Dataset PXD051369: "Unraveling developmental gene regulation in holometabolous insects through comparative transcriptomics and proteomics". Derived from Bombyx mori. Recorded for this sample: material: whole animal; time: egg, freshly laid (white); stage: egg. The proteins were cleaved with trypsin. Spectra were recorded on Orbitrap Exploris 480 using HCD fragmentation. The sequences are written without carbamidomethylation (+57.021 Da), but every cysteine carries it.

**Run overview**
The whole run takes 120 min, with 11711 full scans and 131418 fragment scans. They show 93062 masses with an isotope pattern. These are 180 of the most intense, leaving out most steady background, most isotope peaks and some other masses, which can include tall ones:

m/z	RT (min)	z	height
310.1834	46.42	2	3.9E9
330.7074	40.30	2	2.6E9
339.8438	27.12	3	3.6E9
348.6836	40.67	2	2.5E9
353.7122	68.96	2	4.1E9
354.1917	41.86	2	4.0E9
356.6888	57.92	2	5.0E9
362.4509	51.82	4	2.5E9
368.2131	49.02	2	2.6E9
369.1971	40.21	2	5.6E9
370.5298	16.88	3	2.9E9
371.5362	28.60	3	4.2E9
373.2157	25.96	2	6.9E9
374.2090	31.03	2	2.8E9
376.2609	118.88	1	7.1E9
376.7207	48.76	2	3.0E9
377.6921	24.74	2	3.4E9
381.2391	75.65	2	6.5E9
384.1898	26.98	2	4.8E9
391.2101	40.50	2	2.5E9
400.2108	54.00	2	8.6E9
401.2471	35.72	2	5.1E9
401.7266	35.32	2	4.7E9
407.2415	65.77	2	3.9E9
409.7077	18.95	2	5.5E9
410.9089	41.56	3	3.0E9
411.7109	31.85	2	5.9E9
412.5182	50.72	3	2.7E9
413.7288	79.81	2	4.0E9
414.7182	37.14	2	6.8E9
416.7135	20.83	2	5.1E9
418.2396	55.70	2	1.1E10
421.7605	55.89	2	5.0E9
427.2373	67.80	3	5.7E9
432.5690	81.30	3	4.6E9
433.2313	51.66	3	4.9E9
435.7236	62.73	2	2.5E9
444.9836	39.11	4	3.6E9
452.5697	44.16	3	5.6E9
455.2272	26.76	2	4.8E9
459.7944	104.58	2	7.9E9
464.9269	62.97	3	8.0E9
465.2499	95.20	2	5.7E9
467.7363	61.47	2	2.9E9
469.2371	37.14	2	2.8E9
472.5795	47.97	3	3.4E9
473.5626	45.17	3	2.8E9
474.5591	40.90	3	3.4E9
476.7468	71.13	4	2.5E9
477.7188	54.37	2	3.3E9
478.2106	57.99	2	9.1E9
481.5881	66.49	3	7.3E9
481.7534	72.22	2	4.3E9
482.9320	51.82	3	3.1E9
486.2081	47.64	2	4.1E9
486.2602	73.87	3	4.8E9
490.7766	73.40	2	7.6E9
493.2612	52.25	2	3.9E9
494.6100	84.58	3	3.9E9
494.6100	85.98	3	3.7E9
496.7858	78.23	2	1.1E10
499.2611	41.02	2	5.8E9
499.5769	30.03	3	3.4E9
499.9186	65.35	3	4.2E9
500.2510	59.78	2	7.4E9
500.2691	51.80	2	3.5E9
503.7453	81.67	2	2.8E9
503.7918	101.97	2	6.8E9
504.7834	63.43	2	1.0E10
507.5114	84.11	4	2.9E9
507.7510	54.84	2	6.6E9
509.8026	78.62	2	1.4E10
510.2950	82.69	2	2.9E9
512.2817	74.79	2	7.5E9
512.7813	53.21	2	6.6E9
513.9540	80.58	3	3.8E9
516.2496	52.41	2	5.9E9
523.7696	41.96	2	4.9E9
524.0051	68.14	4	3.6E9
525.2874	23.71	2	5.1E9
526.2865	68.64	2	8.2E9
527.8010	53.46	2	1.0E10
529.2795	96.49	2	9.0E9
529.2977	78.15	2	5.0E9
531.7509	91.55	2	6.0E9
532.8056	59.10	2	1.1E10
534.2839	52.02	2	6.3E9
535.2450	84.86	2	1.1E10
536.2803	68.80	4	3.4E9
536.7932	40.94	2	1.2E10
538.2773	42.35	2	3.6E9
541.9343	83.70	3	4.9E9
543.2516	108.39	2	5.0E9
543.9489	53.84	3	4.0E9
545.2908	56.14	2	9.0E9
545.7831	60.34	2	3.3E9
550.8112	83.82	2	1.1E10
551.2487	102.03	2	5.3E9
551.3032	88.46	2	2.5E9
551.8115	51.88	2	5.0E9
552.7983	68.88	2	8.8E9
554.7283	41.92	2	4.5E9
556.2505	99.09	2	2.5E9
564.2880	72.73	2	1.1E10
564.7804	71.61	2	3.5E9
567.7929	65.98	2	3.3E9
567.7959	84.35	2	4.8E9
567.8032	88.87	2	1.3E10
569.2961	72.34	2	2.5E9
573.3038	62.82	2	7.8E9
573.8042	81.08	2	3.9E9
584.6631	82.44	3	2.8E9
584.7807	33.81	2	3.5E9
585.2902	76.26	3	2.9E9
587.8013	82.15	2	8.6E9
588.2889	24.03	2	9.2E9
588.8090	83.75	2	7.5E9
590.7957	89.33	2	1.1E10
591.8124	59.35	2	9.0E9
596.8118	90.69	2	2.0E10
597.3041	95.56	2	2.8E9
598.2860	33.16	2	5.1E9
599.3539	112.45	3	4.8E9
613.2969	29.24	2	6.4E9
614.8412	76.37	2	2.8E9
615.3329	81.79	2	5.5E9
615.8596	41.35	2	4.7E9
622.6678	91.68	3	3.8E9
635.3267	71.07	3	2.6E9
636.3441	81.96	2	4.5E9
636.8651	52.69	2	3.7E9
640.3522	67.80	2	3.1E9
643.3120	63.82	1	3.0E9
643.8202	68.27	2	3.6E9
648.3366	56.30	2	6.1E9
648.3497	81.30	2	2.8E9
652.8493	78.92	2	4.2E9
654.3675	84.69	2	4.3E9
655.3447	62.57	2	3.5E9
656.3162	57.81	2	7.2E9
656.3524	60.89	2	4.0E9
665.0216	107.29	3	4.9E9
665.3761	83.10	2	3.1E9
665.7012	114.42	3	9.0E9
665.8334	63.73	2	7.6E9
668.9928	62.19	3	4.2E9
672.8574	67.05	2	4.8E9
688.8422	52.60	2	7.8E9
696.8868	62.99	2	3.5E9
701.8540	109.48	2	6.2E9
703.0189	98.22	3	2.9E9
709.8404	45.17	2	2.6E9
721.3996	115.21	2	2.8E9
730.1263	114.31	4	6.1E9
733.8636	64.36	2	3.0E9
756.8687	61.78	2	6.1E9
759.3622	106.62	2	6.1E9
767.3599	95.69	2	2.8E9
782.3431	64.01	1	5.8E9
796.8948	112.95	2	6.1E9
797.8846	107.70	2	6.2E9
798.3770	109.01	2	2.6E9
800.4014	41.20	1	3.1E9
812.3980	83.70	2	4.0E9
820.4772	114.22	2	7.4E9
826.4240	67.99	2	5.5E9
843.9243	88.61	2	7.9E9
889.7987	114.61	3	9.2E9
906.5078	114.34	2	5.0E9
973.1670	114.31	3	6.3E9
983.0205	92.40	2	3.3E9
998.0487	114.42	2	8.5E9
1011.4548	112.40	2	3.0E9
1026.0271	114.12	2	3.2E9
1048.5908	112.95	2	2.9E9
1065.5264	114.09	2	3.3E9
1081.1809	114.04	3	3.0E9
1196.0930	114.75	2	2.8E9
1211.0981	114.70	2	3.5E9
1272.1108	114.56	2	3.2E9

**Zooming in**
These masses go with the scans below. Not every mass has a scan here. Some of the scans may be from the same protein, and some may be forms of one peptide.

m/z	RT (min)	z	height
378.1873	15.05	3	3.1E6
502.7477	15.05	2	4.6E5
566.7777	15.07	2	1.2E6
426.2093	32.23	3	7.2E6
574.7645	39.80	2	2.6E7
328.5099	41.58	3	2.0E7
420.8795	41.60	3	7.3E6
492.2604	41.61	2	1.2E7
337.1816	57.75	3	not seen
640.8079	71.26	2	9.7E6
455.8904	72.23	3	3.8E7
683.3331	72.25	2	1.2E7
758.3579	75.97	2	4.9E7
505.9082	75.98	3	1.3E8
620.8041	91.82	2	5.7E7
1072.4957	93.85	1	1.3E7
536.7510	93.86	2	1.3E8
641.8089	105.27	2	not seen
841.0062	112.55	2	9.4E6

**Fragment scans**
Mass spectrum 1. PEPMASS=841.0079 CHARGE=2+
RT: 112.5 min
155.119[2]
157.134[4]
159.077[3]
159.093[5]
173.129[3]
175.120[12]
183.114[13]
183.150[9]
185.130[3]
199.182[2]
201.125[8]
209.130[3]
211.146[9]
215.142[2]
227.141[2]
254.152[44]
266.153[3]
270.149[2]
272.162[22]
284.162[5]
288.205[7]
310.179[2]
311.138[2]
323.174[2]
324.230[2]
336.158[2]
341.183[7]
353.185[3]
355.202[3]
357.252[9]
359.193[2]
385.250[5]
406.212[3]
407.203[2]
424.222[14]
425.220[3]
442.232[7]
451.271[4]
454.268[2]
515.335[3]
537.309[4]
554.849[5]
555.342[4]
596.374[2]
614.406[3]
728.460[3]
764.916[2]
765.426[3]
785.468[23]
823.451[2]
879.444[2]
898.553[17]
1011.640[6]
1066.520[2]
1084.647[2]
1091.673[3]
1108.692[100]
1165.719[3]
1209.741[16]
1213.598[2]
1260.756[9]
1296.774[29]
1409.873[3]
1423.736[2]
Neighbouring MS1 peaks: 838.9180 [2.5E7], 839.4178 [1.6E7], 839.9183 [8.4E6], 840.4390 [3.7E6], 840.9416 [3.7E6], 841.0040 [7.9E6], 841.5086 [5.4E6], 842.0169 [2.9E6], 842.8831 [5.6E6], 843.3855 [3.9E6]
Putative IDs:
1. LSALSTPILGNVNILR (confident)
Fragment ions:
  175.120 y1
  288.205 y2
  515.335 y4
  614.406 y5
  785.468 y7
  898.553 y8
  1011.640 y9
  1108.692 y10
  554.849 y10(2+)
  1209.741 y11
  1296.774 y12
  201.125 b2
  272.162 b3
  385.250 b4
  1091.673 y10-17
  596.374 y11-18(2+)
  183.114 b2-18
  254.152 b3-18
  454.268 b5-18
  173.129 a2
  357.252 a4
  157.134 int AL-28
  159.077 int SA
  183.150 int PI-28
  185.130 int AL
  211.146 int PI
  324.230 int PIL
  359.193 int SALS

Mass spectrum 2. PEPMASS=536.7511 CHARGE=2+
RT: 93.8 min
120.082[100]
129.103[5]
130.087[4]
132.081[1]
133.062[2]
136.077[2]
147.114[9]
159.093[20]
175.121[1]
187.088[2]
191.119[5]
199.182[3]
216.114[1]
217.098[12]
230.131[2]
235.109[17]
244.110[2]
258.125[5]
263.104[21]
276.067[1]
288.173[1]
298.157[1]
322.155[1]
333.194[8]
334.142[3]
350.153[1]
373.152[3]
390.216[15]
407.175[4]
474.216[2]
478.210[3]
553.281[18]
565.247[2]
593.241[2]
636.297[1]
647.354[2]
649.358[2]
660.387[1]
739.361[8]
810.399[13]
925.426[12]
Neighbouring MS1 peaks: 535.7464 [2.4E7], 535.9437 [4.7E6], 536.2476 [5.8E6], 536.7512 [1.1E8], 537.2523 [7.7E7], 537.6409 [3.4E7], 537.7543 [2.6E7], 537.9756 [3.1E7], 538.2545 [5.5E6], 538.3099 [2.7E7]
Putative IDs:
1. FDAWYGWK (confident)
Fragment ions:
  147.114 y1
  333.194 y2
  390.216 y3
  553.281 y4
  739.361 y5
  810.399 y6
  925.426 y7
  263.104 b2
  334.142 b3
  129.103 y1-18
  130.087 y1-17
  235.109 a2
  216.114 int GW-28
  230.131 int AW-28
  244.110 int GW
  258.125 int AW
  322.155 int WY-28
  350.153 int WY
  373.152 int DAW
  407.175 int WYG
  478.210 int AWYG
  120.082 Imm-F
  136.077 Imm-Y
  159.093 Imm-W

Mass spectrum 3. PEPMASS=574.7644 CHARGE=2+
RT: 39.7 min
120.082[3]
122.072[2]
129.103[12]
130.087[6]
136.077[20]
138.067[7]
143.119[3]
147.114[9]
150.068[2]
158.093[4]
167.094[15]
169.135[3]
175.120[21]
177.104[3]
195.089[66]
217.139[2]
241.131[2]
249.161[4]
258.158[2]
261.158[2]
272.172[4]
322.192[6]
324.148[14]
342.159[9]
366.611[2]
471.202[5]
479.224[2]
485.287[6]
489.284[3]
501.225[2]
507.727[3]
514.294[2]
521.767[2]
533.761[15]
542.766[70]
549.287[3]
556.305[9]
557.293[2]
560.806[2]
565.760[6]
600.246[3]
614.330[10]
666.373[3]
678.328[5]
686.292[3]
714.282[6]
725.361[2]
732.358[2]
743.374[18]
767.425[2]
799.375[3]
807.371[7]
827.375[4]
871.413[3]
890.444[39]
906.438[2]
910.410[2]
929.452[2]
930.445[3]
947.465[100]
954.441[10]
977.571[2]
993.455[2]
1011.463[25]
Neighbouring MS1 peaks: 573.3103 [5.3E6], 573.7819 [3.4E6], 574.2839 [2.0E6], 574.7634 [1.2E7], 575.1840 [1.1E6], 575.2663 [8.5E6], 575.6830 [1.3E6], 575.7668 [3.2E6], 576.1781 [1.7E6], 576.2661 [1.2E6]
Putative IDs:
1. HGFEENLM[+15.9949]R (confident)
Fragment ions:
  175.120 y1
  549.287 y4
  678.328 y5
  807.371 y6
  954.441 y7
  1011.463 y8
  195.089 b2
  342.159 b3
  471.202 b4
  600.246 b5
  714.282 b6
  827.375 b7
  158.093 y1-17
  258.158 y2-64
  485.287 y4-64
  614.330 y5-64
  743.374 y6-64
  890.444 y7-64
  947.465 y8-64
  993.455 y8-18
  324.148 b3-18
  910.410 b8-64
  167.094 a2
  686.292 a6
  799.375 a7
  542.766 precursor-64(2+)
  565.760 precursor-18(2+)
  120.082 Imm-F

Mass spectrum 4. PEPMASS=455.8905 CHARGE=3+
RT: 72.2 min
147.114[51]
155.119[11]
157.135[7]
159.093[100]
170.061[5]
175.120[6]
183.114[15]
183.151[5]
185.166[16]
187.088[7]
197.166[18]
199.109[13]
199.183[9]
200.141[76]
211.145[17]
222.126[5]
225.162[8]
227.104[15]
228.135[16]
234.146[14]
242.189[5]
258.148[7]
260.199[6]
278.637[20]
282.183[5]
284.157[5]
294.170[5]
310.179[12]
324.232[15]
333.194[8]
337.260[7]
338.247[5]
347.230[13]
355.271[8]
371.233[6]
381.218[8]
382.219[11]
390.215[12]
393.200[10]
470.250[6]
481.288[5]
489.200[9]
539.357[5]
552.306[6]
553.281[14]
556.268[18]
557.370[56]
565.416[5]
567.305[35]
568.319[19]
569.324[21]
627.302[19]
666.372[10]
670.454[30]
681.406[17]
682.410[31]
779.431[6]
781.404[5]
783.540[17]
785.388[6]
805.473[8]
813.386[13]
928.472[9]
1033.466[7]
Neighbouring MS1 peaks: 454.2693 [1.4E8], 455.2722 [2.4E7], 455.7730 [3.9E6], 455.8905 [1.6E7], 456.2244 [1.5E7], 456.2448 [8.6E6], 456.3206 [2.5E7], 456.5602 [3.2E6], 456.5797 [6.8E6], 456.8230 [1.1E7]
Against scan 2, the neutral mass is about 293.16 Da heavier. The peaks in common include that scan's y1, y2, y3 and y4. Moved by the same mass: scan 2's b2 to 556.268 (b4 here), b3 to 627.302 (b5 here).
Putative IDs:
1. HRFDAWYGWK (confident)
Fragment ions:
  147.114 y1
  333.194 y2
  390.215 y3
  553.281 y4
  294.170 b2
  556.268 b4
  278.637 b4(2+)
  627.302 b5
  813.386 b6
  1033.466 b8
  785.388 a6
  159.093 Imm-W
Likely interfering peptide: KLIPLLSK (2+), giving y2 234.146, b2 242.189, y3 347.230, b3 355.271, y5 557.370, y6 670.454, y7 783.540

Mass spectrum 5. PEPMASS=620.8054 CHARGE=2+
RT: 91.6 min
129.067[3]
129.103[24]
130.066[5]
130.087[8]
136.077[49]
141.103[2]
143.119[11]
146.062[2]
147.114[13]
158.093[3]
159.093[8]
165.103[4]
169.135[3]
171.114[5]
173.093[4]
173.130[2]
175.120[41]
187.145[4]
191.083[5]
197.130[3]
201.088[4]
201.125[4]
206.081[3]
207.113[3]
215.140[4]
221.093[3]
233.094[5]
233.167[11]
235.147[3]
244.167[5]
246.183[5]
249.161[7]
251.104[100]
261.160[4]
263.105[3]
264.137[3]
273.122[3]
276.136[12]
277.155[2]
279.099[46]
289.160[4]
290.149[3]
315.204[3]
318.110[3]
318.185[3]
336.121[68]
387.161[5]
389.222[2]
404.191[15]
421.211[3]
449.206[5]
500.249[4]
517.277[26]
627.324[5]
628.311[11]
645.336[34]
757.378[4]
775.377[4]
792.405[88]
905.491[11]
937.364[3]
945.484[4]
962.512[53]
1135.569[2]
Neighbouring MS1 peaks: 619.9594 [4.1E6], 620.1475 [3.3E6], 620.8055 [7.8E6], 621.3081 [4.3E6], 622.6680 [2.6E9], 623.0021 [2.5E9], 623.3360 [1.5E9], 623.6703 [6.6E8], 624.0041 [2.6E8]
Putative IDs:
1. DYGLFQINDR (confident)
Fragment ions:
  175.120 y1
  290.149 y2
  404.191 y3
  517.277 y4
  645.336 y5
  792.405 y6
  905.491 y7
  962.512 y8
  279.099 b2
  336.121 b3
  449.206 b4
  158.093 y1-17
  273.122 y2-17
  387.161 y3-17
  500.249 y4-17
  627.324 y5-18
  628.311 y5-17
  775.377 y6-17
  945.484 y8-17
  318.110 b3-18
  251.104 a2
  421.211 a4
  143.119 int GL-28
  171.114 int GL
  221.093 int YG
  233.167 int LF-28
  261.160 int LF
  276.136 int FQ
  318.185 int GLF
  389.222 int LFQ
  136.077 Imm-Y

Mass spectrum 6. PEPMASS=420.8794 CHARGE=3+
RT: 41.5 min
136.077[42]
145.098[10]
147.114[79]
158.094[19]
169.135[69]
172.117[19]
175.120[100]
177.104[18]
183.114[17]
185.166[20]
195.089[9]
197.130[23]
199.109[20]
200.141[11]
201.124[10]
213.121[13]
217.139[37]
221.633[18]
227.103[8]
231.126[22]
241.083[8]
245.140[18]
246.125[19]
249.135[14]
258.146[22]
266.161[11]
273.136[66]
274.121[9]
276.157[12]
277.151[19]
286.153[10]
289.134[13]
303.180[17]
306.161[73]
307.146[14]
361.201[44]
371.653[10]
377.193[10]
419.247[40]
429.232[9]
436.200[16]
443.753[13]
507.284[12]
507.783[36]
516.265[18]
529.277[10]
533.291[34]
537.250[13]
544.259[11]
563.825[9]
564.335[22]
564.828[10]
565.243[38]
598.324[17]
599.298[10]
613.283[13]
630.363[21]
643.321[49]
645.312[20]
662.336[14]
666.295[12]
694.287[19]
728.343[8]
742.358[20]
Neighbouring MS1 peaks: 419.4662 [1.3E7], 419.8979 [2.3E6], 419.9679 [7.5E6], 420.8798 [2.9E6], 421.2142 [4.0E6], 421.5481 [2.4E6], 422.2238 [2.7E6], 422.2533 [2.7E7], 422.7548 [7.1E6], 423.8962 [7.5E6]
Putative IDs:
1. KHGFEENLMR (confident)
Fragment ions:
  175.120 y1
  306.161 y2
  419.247 y3
  533.291 y4
  662.336 y5
  266.161 b2
  599.298 b5
  728.343 b6
  158.094 y1-17
  289.134 y2-17
  516.265 y4-17
  645.312 y5-17
  249.135 b2-17

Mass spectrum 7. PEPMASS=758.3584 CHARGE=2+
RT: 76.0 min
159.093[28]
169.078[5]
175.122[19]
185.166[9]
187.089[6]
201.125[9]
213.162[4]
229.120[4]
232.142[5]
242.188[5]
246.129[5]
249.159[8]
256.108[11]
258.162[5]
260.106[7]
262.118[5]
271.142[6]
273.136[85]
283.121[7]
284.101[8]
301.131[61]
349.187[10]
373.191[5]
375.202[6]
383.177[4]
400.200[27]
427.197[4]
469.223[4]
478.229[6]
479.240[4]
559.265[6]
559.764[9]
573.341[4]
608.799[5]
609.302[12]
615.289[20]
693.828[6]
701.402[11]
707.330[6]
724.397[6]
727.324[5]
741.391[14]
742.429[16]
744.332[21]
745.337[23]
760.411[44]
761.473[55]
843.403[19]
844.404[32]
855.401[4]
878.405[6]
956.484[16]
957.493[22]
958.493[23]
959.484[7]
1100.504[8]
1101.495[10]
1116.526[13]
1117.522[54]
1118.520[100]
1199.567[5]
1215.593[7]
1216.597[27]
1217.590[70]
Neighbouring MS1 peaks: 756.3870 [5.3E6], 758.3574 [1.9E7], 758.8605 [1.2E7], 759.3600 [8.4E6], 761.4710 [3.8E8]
Putative IDs:
1. NWVCLVEHESSR (confident)
Fragment ions:
  175.122 y1
  349.187 y3
  478.229 y4
  615.289 y5
  744.332 y6
  843.403 y7
  956.484 y8
  1116.526 y9
  1215.593 y10
  301.131 b2
  400.200 b3
  283.121 b2-18
  284.101 b2-17
  383.177 b3-17
  273.136 a2
  373.191 int VCL
  159.093 Imm-W

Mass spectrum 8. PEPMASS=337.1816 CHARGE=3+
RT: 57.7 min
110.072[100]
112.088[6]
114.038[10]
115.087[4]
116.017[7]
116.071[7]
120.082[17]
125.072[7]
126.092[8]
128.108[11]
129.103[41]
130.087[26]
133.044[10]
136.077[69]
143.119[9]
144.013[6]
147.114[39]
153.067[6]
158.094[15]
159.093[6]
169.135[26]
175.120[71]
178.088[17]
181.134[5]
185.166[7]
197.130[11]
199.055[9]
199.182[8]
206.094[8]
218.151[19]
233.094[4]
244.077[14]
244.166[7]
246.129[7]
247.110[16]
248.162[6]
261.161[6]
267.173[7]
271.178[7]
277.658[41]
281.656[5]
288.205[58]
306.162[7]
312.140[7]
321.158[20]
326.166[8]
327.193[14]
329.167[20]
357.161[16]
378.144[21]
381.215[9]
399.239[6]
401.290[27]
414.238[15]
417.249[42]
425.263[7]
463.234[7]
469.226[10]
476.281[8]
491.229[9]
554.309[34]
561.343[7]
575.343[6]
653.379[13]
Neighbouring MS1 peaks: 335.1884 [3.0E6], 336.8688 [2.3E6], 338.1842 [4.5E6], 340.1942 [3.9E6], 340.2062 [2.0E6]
Putative IDs:
1. [+26.0157]-CGLVHELR (probable)
Fragment ions:
  175.120 y1
  288.205 y2
  417.249 y3
  554.309 y4
  277.658 y4(2+)
  653.379 y5
  327.193 y5(2+)
  244.077 b2
  357.161 b3
  158.094 y1-17
  271.178 y2-17
  399.239 y3-18
  329.167 a3
  110.072 Imm-H
  112.088 Imm-R-17
  133.044 Imm-C(cam)

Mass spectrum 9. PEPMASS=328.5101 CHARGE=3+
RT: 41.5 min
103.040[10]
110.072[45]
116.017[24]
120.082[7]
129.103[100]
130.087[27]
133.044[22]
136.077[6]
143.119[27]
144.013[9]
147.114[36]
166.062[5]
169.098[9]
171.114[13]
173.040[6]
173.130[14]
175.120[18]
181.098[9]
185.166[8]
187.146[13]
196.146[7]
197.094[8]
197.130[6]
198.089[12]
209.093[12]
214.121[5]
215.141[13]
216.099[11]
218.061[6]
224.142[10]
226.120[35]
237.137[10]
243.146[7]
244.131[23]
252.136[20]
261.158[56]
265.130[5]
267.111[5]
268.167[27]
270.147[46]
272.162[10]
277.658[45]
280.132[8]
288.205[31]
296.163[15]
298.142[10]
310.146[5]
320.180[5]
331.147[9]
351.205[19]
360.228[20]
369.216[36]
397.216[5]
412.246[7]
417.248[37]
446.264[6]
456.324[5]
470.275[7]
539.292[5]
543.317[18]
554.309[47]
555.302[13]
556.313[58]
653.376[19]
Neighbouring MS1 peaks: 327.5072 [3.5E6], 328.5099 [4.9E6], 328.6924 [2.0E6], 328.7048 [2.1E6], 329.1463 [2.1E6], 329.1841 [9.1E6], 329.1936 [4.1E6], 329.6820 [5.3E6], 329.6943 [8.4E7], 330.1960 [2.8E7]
Compared with scan 8, the neutral mass is about 26.01 Da lighter. Shared peaks include that scan's y1, y2, y3, y4, y4(2+) and y5. Shifted by that mass: scan 8's b2 to 218.061, b3 to 331.147.
Putative IDs:
1. CGLVHELR (confident)
Fragment ions:
  175.120 y1
  288.205 y2
  417.248 y3
  554.309 y4
  277.658 y4(2+)
  653.376 y5
  412.246 y7(2+)
  218.061 b2
  331.147 b3
  133.044 a1
  110.072 Imm-H

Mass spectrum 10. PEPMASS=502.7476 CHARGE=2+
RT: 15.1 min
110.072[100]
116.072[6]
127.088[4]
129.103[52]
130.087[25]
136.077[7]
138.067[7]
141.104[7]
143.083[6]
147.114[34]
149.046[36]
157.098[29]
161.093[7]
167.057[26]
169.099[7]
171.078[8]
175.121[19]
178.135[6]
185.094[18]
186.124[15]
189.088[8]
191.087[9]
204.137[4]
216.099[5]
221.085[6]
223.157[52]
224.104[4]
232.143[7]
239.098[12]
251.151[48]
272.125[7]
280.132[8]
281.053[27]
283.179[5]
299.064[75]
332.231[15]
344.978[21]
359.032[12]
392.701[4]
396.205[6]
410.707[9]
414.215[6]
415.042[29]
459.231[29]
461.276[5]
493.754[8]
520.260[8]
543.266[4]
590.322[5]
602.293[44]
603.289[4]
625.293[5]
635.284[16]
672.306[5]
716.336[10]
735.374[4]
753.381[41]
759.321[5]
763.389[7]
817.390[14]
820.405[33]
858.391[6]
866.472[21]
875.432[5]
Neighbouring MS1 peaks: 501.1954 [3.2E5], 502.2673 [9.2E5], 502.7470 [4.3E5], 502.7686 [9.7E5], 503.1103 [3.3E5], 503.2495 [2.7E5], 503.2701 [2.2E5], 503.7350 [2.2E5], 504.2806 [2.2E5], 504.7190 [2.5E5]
Putative IDs:
1. SPGKDCNVK (confident)
Fragment ions:
  147.114 y1
  520.260 y4
  635.284 y5
  763.389 y6
  820.405 y7
  410.707 y7(2+)
  459.231 y8(2+)
  185.094 b2
  759.321 b7
  858.391 b8
  129.103 y1-18
  130.087 y1-17
  224.104 b3-18
  157.098 a2
  493.754 precursor-18(2+)
  283.179 int PGK

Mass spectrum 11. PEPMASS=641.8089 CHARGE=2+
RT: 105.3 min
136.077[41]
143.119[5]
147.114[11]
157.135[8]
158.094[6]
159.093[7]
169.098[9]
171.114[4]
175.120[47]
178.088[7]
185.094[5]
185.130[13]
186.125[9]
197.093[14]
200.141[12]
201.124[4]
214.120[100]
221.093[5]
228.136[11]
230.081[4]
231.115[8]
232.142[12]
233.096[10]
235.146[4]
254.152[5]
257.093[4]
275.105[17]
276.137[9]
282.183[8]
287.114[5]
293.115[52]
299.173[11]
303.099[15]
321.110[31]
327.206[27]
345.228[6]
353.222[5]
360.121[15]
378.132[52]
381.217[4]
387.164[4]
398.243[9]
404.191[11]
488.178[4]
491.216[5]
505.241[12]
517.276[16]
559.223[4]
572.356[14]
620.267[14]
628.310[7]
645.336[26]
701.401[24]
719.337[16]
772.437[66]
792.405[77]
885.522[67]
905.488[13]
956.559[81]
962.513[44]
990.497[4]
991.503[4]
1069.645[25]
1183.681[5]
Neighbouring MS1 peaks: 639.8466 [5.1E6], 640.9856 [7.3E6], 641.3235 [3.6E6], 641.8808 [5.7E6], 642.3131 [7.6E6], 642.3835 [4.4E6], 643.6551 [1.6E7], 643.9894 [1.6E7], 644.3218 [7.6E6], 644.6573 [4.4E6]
Compared with scan 5, the neutral mass is about 42.01 Da heavier. Recurring here: that scan's y1, y3, y4, y5, y6, y7 and y8. Shifted by that mass: scan 5's b2 to 321.110, b3 to 378.132, b4 to 491.216.
Putative IDs:
1. [+42.0106]-DYGLFQINDR (possible)
Fragment ions:
  175.120 y1
  404.191 y3
  517.276 y4
  645.336 y5
  792.405 y6
  905.488 y7
  962.513 y8
  321.110 b2
  378.132 b3
  491.216 b4
  158.094 y1-17
  387.164 y3-17
  628.310 y5-17
  303.099 b2-18
  360.121 b3-18
  293.115 a2
  143.119 int GL-28
  171.114 int GL
  200.141 int IN-28
  221.093 int YG
  228.136 int IN
  230.081 int ND
  276.137 int FQ
  136.077 Imm-Y

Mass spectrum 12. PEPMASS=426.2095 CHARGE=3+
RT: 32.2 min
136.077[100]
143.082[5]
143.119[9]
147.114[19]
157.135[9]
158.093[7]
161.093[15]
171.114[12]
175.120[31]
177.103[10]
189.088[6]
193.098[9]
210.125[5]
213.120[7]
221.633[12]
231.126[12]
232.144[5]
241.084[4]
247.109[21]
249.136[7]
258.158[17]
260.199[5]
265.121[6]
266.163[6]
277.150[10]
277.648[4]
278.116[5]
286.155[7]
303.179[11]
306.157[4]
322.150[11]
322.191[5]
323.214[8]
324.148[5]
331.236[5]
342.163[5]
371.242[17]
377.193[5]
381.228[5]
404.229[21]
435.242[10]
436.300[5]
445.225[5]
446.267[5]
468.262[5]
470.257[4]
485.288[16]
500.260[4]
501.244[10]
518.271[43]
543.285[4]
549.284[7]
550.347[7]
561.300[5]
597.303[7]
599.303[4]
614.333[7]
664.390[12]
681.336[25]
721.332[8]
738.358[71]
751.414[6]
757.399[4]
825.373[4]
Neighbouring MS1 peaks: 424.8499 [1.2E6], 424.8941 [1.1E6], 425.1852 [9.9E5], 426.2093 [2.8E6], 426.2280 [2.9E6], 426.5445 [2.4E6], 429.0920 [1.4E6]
Compared with scan 6, this peptide measures about 15.99 Da heavier. Recurring here: scan 6's b2, b5 and y1. Shifted by that mass: that scan's y3 to 435.242, y4 to 549.284.
Putative IDs:
1. KHGFEENLM[+15.9949]R (probable)
Fragment ions:
  175.120 y1
  435.242 y3
  549.284 y4
  266.163 b2
  470.257 b4
  599.303 b5
  158.093 y1-17
  258.158 y2-64
  371.242 y3-64
  485.288 y4-64
  614.333 y5-64
  249.136 b2-17
  306.157 b3-17

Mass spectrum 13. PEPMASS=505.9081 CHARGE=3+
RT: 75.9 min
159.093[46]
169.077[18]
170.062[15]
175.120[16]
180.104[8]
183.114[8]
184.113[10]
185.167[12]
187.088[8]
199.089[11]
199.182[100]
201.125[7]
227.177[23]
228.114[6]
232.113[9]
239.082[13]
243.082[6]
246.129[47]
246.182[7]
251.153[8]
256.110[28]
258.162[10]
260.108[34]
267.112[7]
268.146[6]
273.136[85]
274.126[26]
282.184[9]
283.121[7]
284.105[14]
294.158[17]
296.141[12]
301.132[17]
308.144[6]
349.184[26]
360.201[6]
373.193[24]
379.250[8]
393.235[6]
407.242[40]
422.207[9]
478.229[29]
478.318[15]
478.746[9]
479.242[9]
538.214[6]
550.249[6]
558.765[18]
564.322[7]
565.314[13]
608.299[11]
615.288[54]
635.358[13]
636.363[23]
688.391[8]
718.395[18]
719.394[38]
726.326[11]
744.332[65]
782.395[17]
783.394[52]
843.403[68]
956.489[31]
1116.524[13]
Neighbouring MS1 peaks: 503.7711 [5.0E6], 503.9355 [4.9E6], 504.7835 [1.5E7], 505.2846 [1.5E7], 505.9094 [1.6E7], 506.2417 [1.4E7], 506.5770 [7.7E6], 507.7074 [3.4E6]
The same neutral mass as scan 7, at another charge and at about the same time. Shared peaks include scan 7's y1, y3, y4, y5, y6, y7, y8 and y9.
Putative IDs:
1. NWVCLVEHESSR (confident)
Fragment ions:
  175.120 y1
  349.184 y3
  478.229 y4
  615.288 y5
  308.144 y5(2+)
  744.332 y6
  843.403 y7
  422.207 y7(2+)
  956.489 y8
  478.746 y8(2+)
  1116.524 y9
  558.765 y9(2+)
  608.299 y10(2+)
  301.132 b2
  726.326 y6-18
  550.249 y9-17(2+)
  283.121 b2-18
  284.105 b2-17
  273.136 a2
  232.113 int VC-28
  246.129 int CL-28
  260.108 int VC
  267.112 int EH
  274.126 int CL
  373.193 int VCL
  159.093 Imm-W

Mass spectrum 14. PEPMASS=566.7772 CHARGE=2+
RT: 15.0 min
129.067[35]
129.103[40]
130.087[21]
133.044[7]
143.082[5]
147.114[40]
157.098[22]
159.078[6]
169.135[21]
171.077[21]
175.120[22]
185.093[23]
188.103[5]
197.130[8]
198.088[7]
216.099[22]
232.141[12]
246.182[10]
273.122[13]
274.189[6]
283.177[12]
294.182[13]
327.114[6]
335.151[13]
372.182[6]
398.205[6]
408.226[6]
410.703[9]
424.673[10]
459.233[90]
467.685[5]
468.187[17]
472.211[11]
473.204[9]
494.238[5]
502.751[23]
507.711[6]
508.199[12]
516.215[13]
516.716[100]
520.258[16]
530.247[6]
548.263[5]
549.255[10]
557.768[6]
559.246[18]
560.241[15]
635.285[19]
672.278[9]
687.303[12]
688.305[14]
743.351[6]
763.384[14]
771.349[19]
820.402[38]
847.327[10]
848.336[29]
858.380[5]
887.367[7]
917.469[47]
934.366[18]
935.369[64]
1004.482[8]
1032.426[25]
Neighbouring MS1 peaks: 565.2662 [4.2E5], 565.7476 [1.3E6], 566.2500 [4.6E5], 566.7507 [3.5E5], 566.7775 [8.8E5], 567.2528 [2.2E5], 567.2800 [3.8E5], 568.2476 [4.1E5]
Relative to scan 10, this peptide measures about 128.06 Da heavier. The two peak together, so the shorter may have broken off the longer in the ion source. Shared peaks include scan 10's y1, y4, y5, y6, y7, y7(2+) and y8(2+). Shifted by that mass: scan 10's b7 to 887.367 (b9 here).
Putative IDs:
1. GASPGKDCNVK (confident)
Fragment ions:
  147.114 y1
  246.182 y2
  520.258 y4
  635.285 y5
  763.384 y6
  820.402 y7
  410.703 y7(2+)
  917.469 y8
  459.233 y8(2+)
  1004.482 y9
  502.751 y9(2+)
  129.067 b2
  216.099 b3
  887.367 b9
  129.103 y1-18
  130.087 y1-17
  494.238 y9-17(2+)
  198.088 b3-18
  188.103 a3
  557.768 precursor-18(2+)
  283.177 int PGK
  398.205 int PGKD
  672.278 int PGKDCN
  133.044 Imm-C(cam)
Likely interfering peptide: VPSCQSHCR (2+), giving y1 175.120, b2 197.130, y2 335.151, y3 472.211, y4 559.246, y5 687.303, y7 934.366

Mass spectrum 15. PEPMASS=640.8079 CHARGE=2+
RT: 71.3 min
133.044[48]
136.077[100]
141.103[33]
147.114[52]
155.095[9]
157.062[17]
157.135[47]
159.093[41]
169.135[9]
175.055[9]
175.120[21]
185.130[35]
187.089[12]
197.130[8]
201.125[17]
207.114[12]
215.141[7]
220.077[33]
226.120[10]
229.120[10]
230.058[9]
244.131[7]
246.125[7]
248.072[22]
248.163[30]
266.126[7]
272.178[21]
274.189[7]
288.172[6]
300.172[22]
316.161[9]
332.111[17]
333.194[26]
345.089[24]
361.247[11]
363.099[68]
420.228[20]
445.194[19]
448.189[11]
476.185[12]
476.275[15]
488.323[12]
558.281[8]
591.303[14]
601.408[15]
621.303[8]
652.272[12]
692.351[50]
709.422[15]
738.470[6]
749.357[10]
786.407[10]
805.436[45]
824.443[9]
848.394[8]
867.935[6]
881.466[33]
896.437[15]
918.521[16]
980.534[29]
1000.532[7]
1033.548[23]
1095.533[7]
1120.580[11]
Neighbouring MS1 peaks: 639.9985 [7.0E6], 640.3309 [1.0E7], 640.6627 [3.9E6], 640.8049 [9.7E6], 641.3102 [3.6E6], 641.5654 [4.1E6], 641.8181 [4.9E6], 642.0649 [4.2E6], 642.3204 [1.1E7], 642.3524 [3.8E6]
Putative IDs:
1. CSDLLTDDITK (confident)
Fragment ions:
  147.114 y1
  248.163 y2
  361.247 y3
  476.275 y4
  591.303 y5
  692.351 y6
  805.436 y7
  918.521 y8
  1033.548 y9
  1120.580 y10
  248.072 b2
  363.099 b3
  476.185 b4
  230.058 b2-18
  345.089 b3-18
  133.044 a1
  220.077 a2
  448.189 a4
  332.111 int TDD
  445.194 int LTDD

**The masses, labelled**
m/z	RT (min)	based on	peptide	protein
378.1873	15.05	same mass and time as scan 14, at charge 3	GASPGKDCNVK	Lysozyme (P48816)
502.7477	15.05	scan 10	SPGKDCNVK	Lysozyme (P48816)
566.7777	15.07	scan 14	GASPGKDCNVK	Lysozyme (P48816)
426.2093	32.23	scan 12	KHGFEENLM[+15.9949]R	Lysozyme (P48816)
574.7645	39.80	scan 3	HGFEENLM[+15.9949]R	Lysozyme (P48816)
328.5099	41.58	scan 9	CGLVHELR	Lysozyme (P48816)
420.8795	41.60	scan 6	KHGFEENLMR	Lysozyme (P48816)
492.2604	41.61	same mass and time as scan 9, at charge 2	CGLVHELR	Lysozyme (P48816)
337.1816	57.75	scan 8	[+26.0157]-CGLVHELR	Lysozyme (P48816)
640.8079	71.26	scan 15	CSDLLTDDITK	Lysozyme (P48816)
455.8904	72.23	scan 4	HRFDAWYGWK	Lysozyme (P48816)
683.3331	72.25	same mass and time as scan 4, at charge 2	HRFDAWYGWK	Lysozyme (P48816)
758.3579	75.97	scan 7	NWVCLVEHESSR	Lysozyme (P48816)
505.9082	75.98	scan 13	NWVCLVEHESSR	Lysozyme (P48816)
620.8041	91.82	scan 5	DYGLFQINDR	Lysozyme (P48816)
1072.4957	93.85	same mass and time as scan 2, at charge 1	FDAWYGWK	Lysozyme (P48816)
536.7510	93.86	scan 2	FDAWYGWK	Lysozyme (P48816)
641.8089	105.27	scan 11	[+42.0106]-DYGLFQINDR (uncertain)	Lysozyme (P48816), if the peptide is right
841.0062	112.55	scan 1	LSALSTPILGNVNILR	AIMP2 thioredoxin-like domain-containing protein (A0A8R2APK7)

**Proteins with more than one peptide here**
- Scans 2, 3, 4, 5, 6, 7, 8, 9, 10, 12, 13, 14 and 15: 10 peptides of Lysozyme (P48816). These scans cover residues 24-53, 67-76, 82-103 and 115-124 of its 137 residues. Scan 11 may belong here too.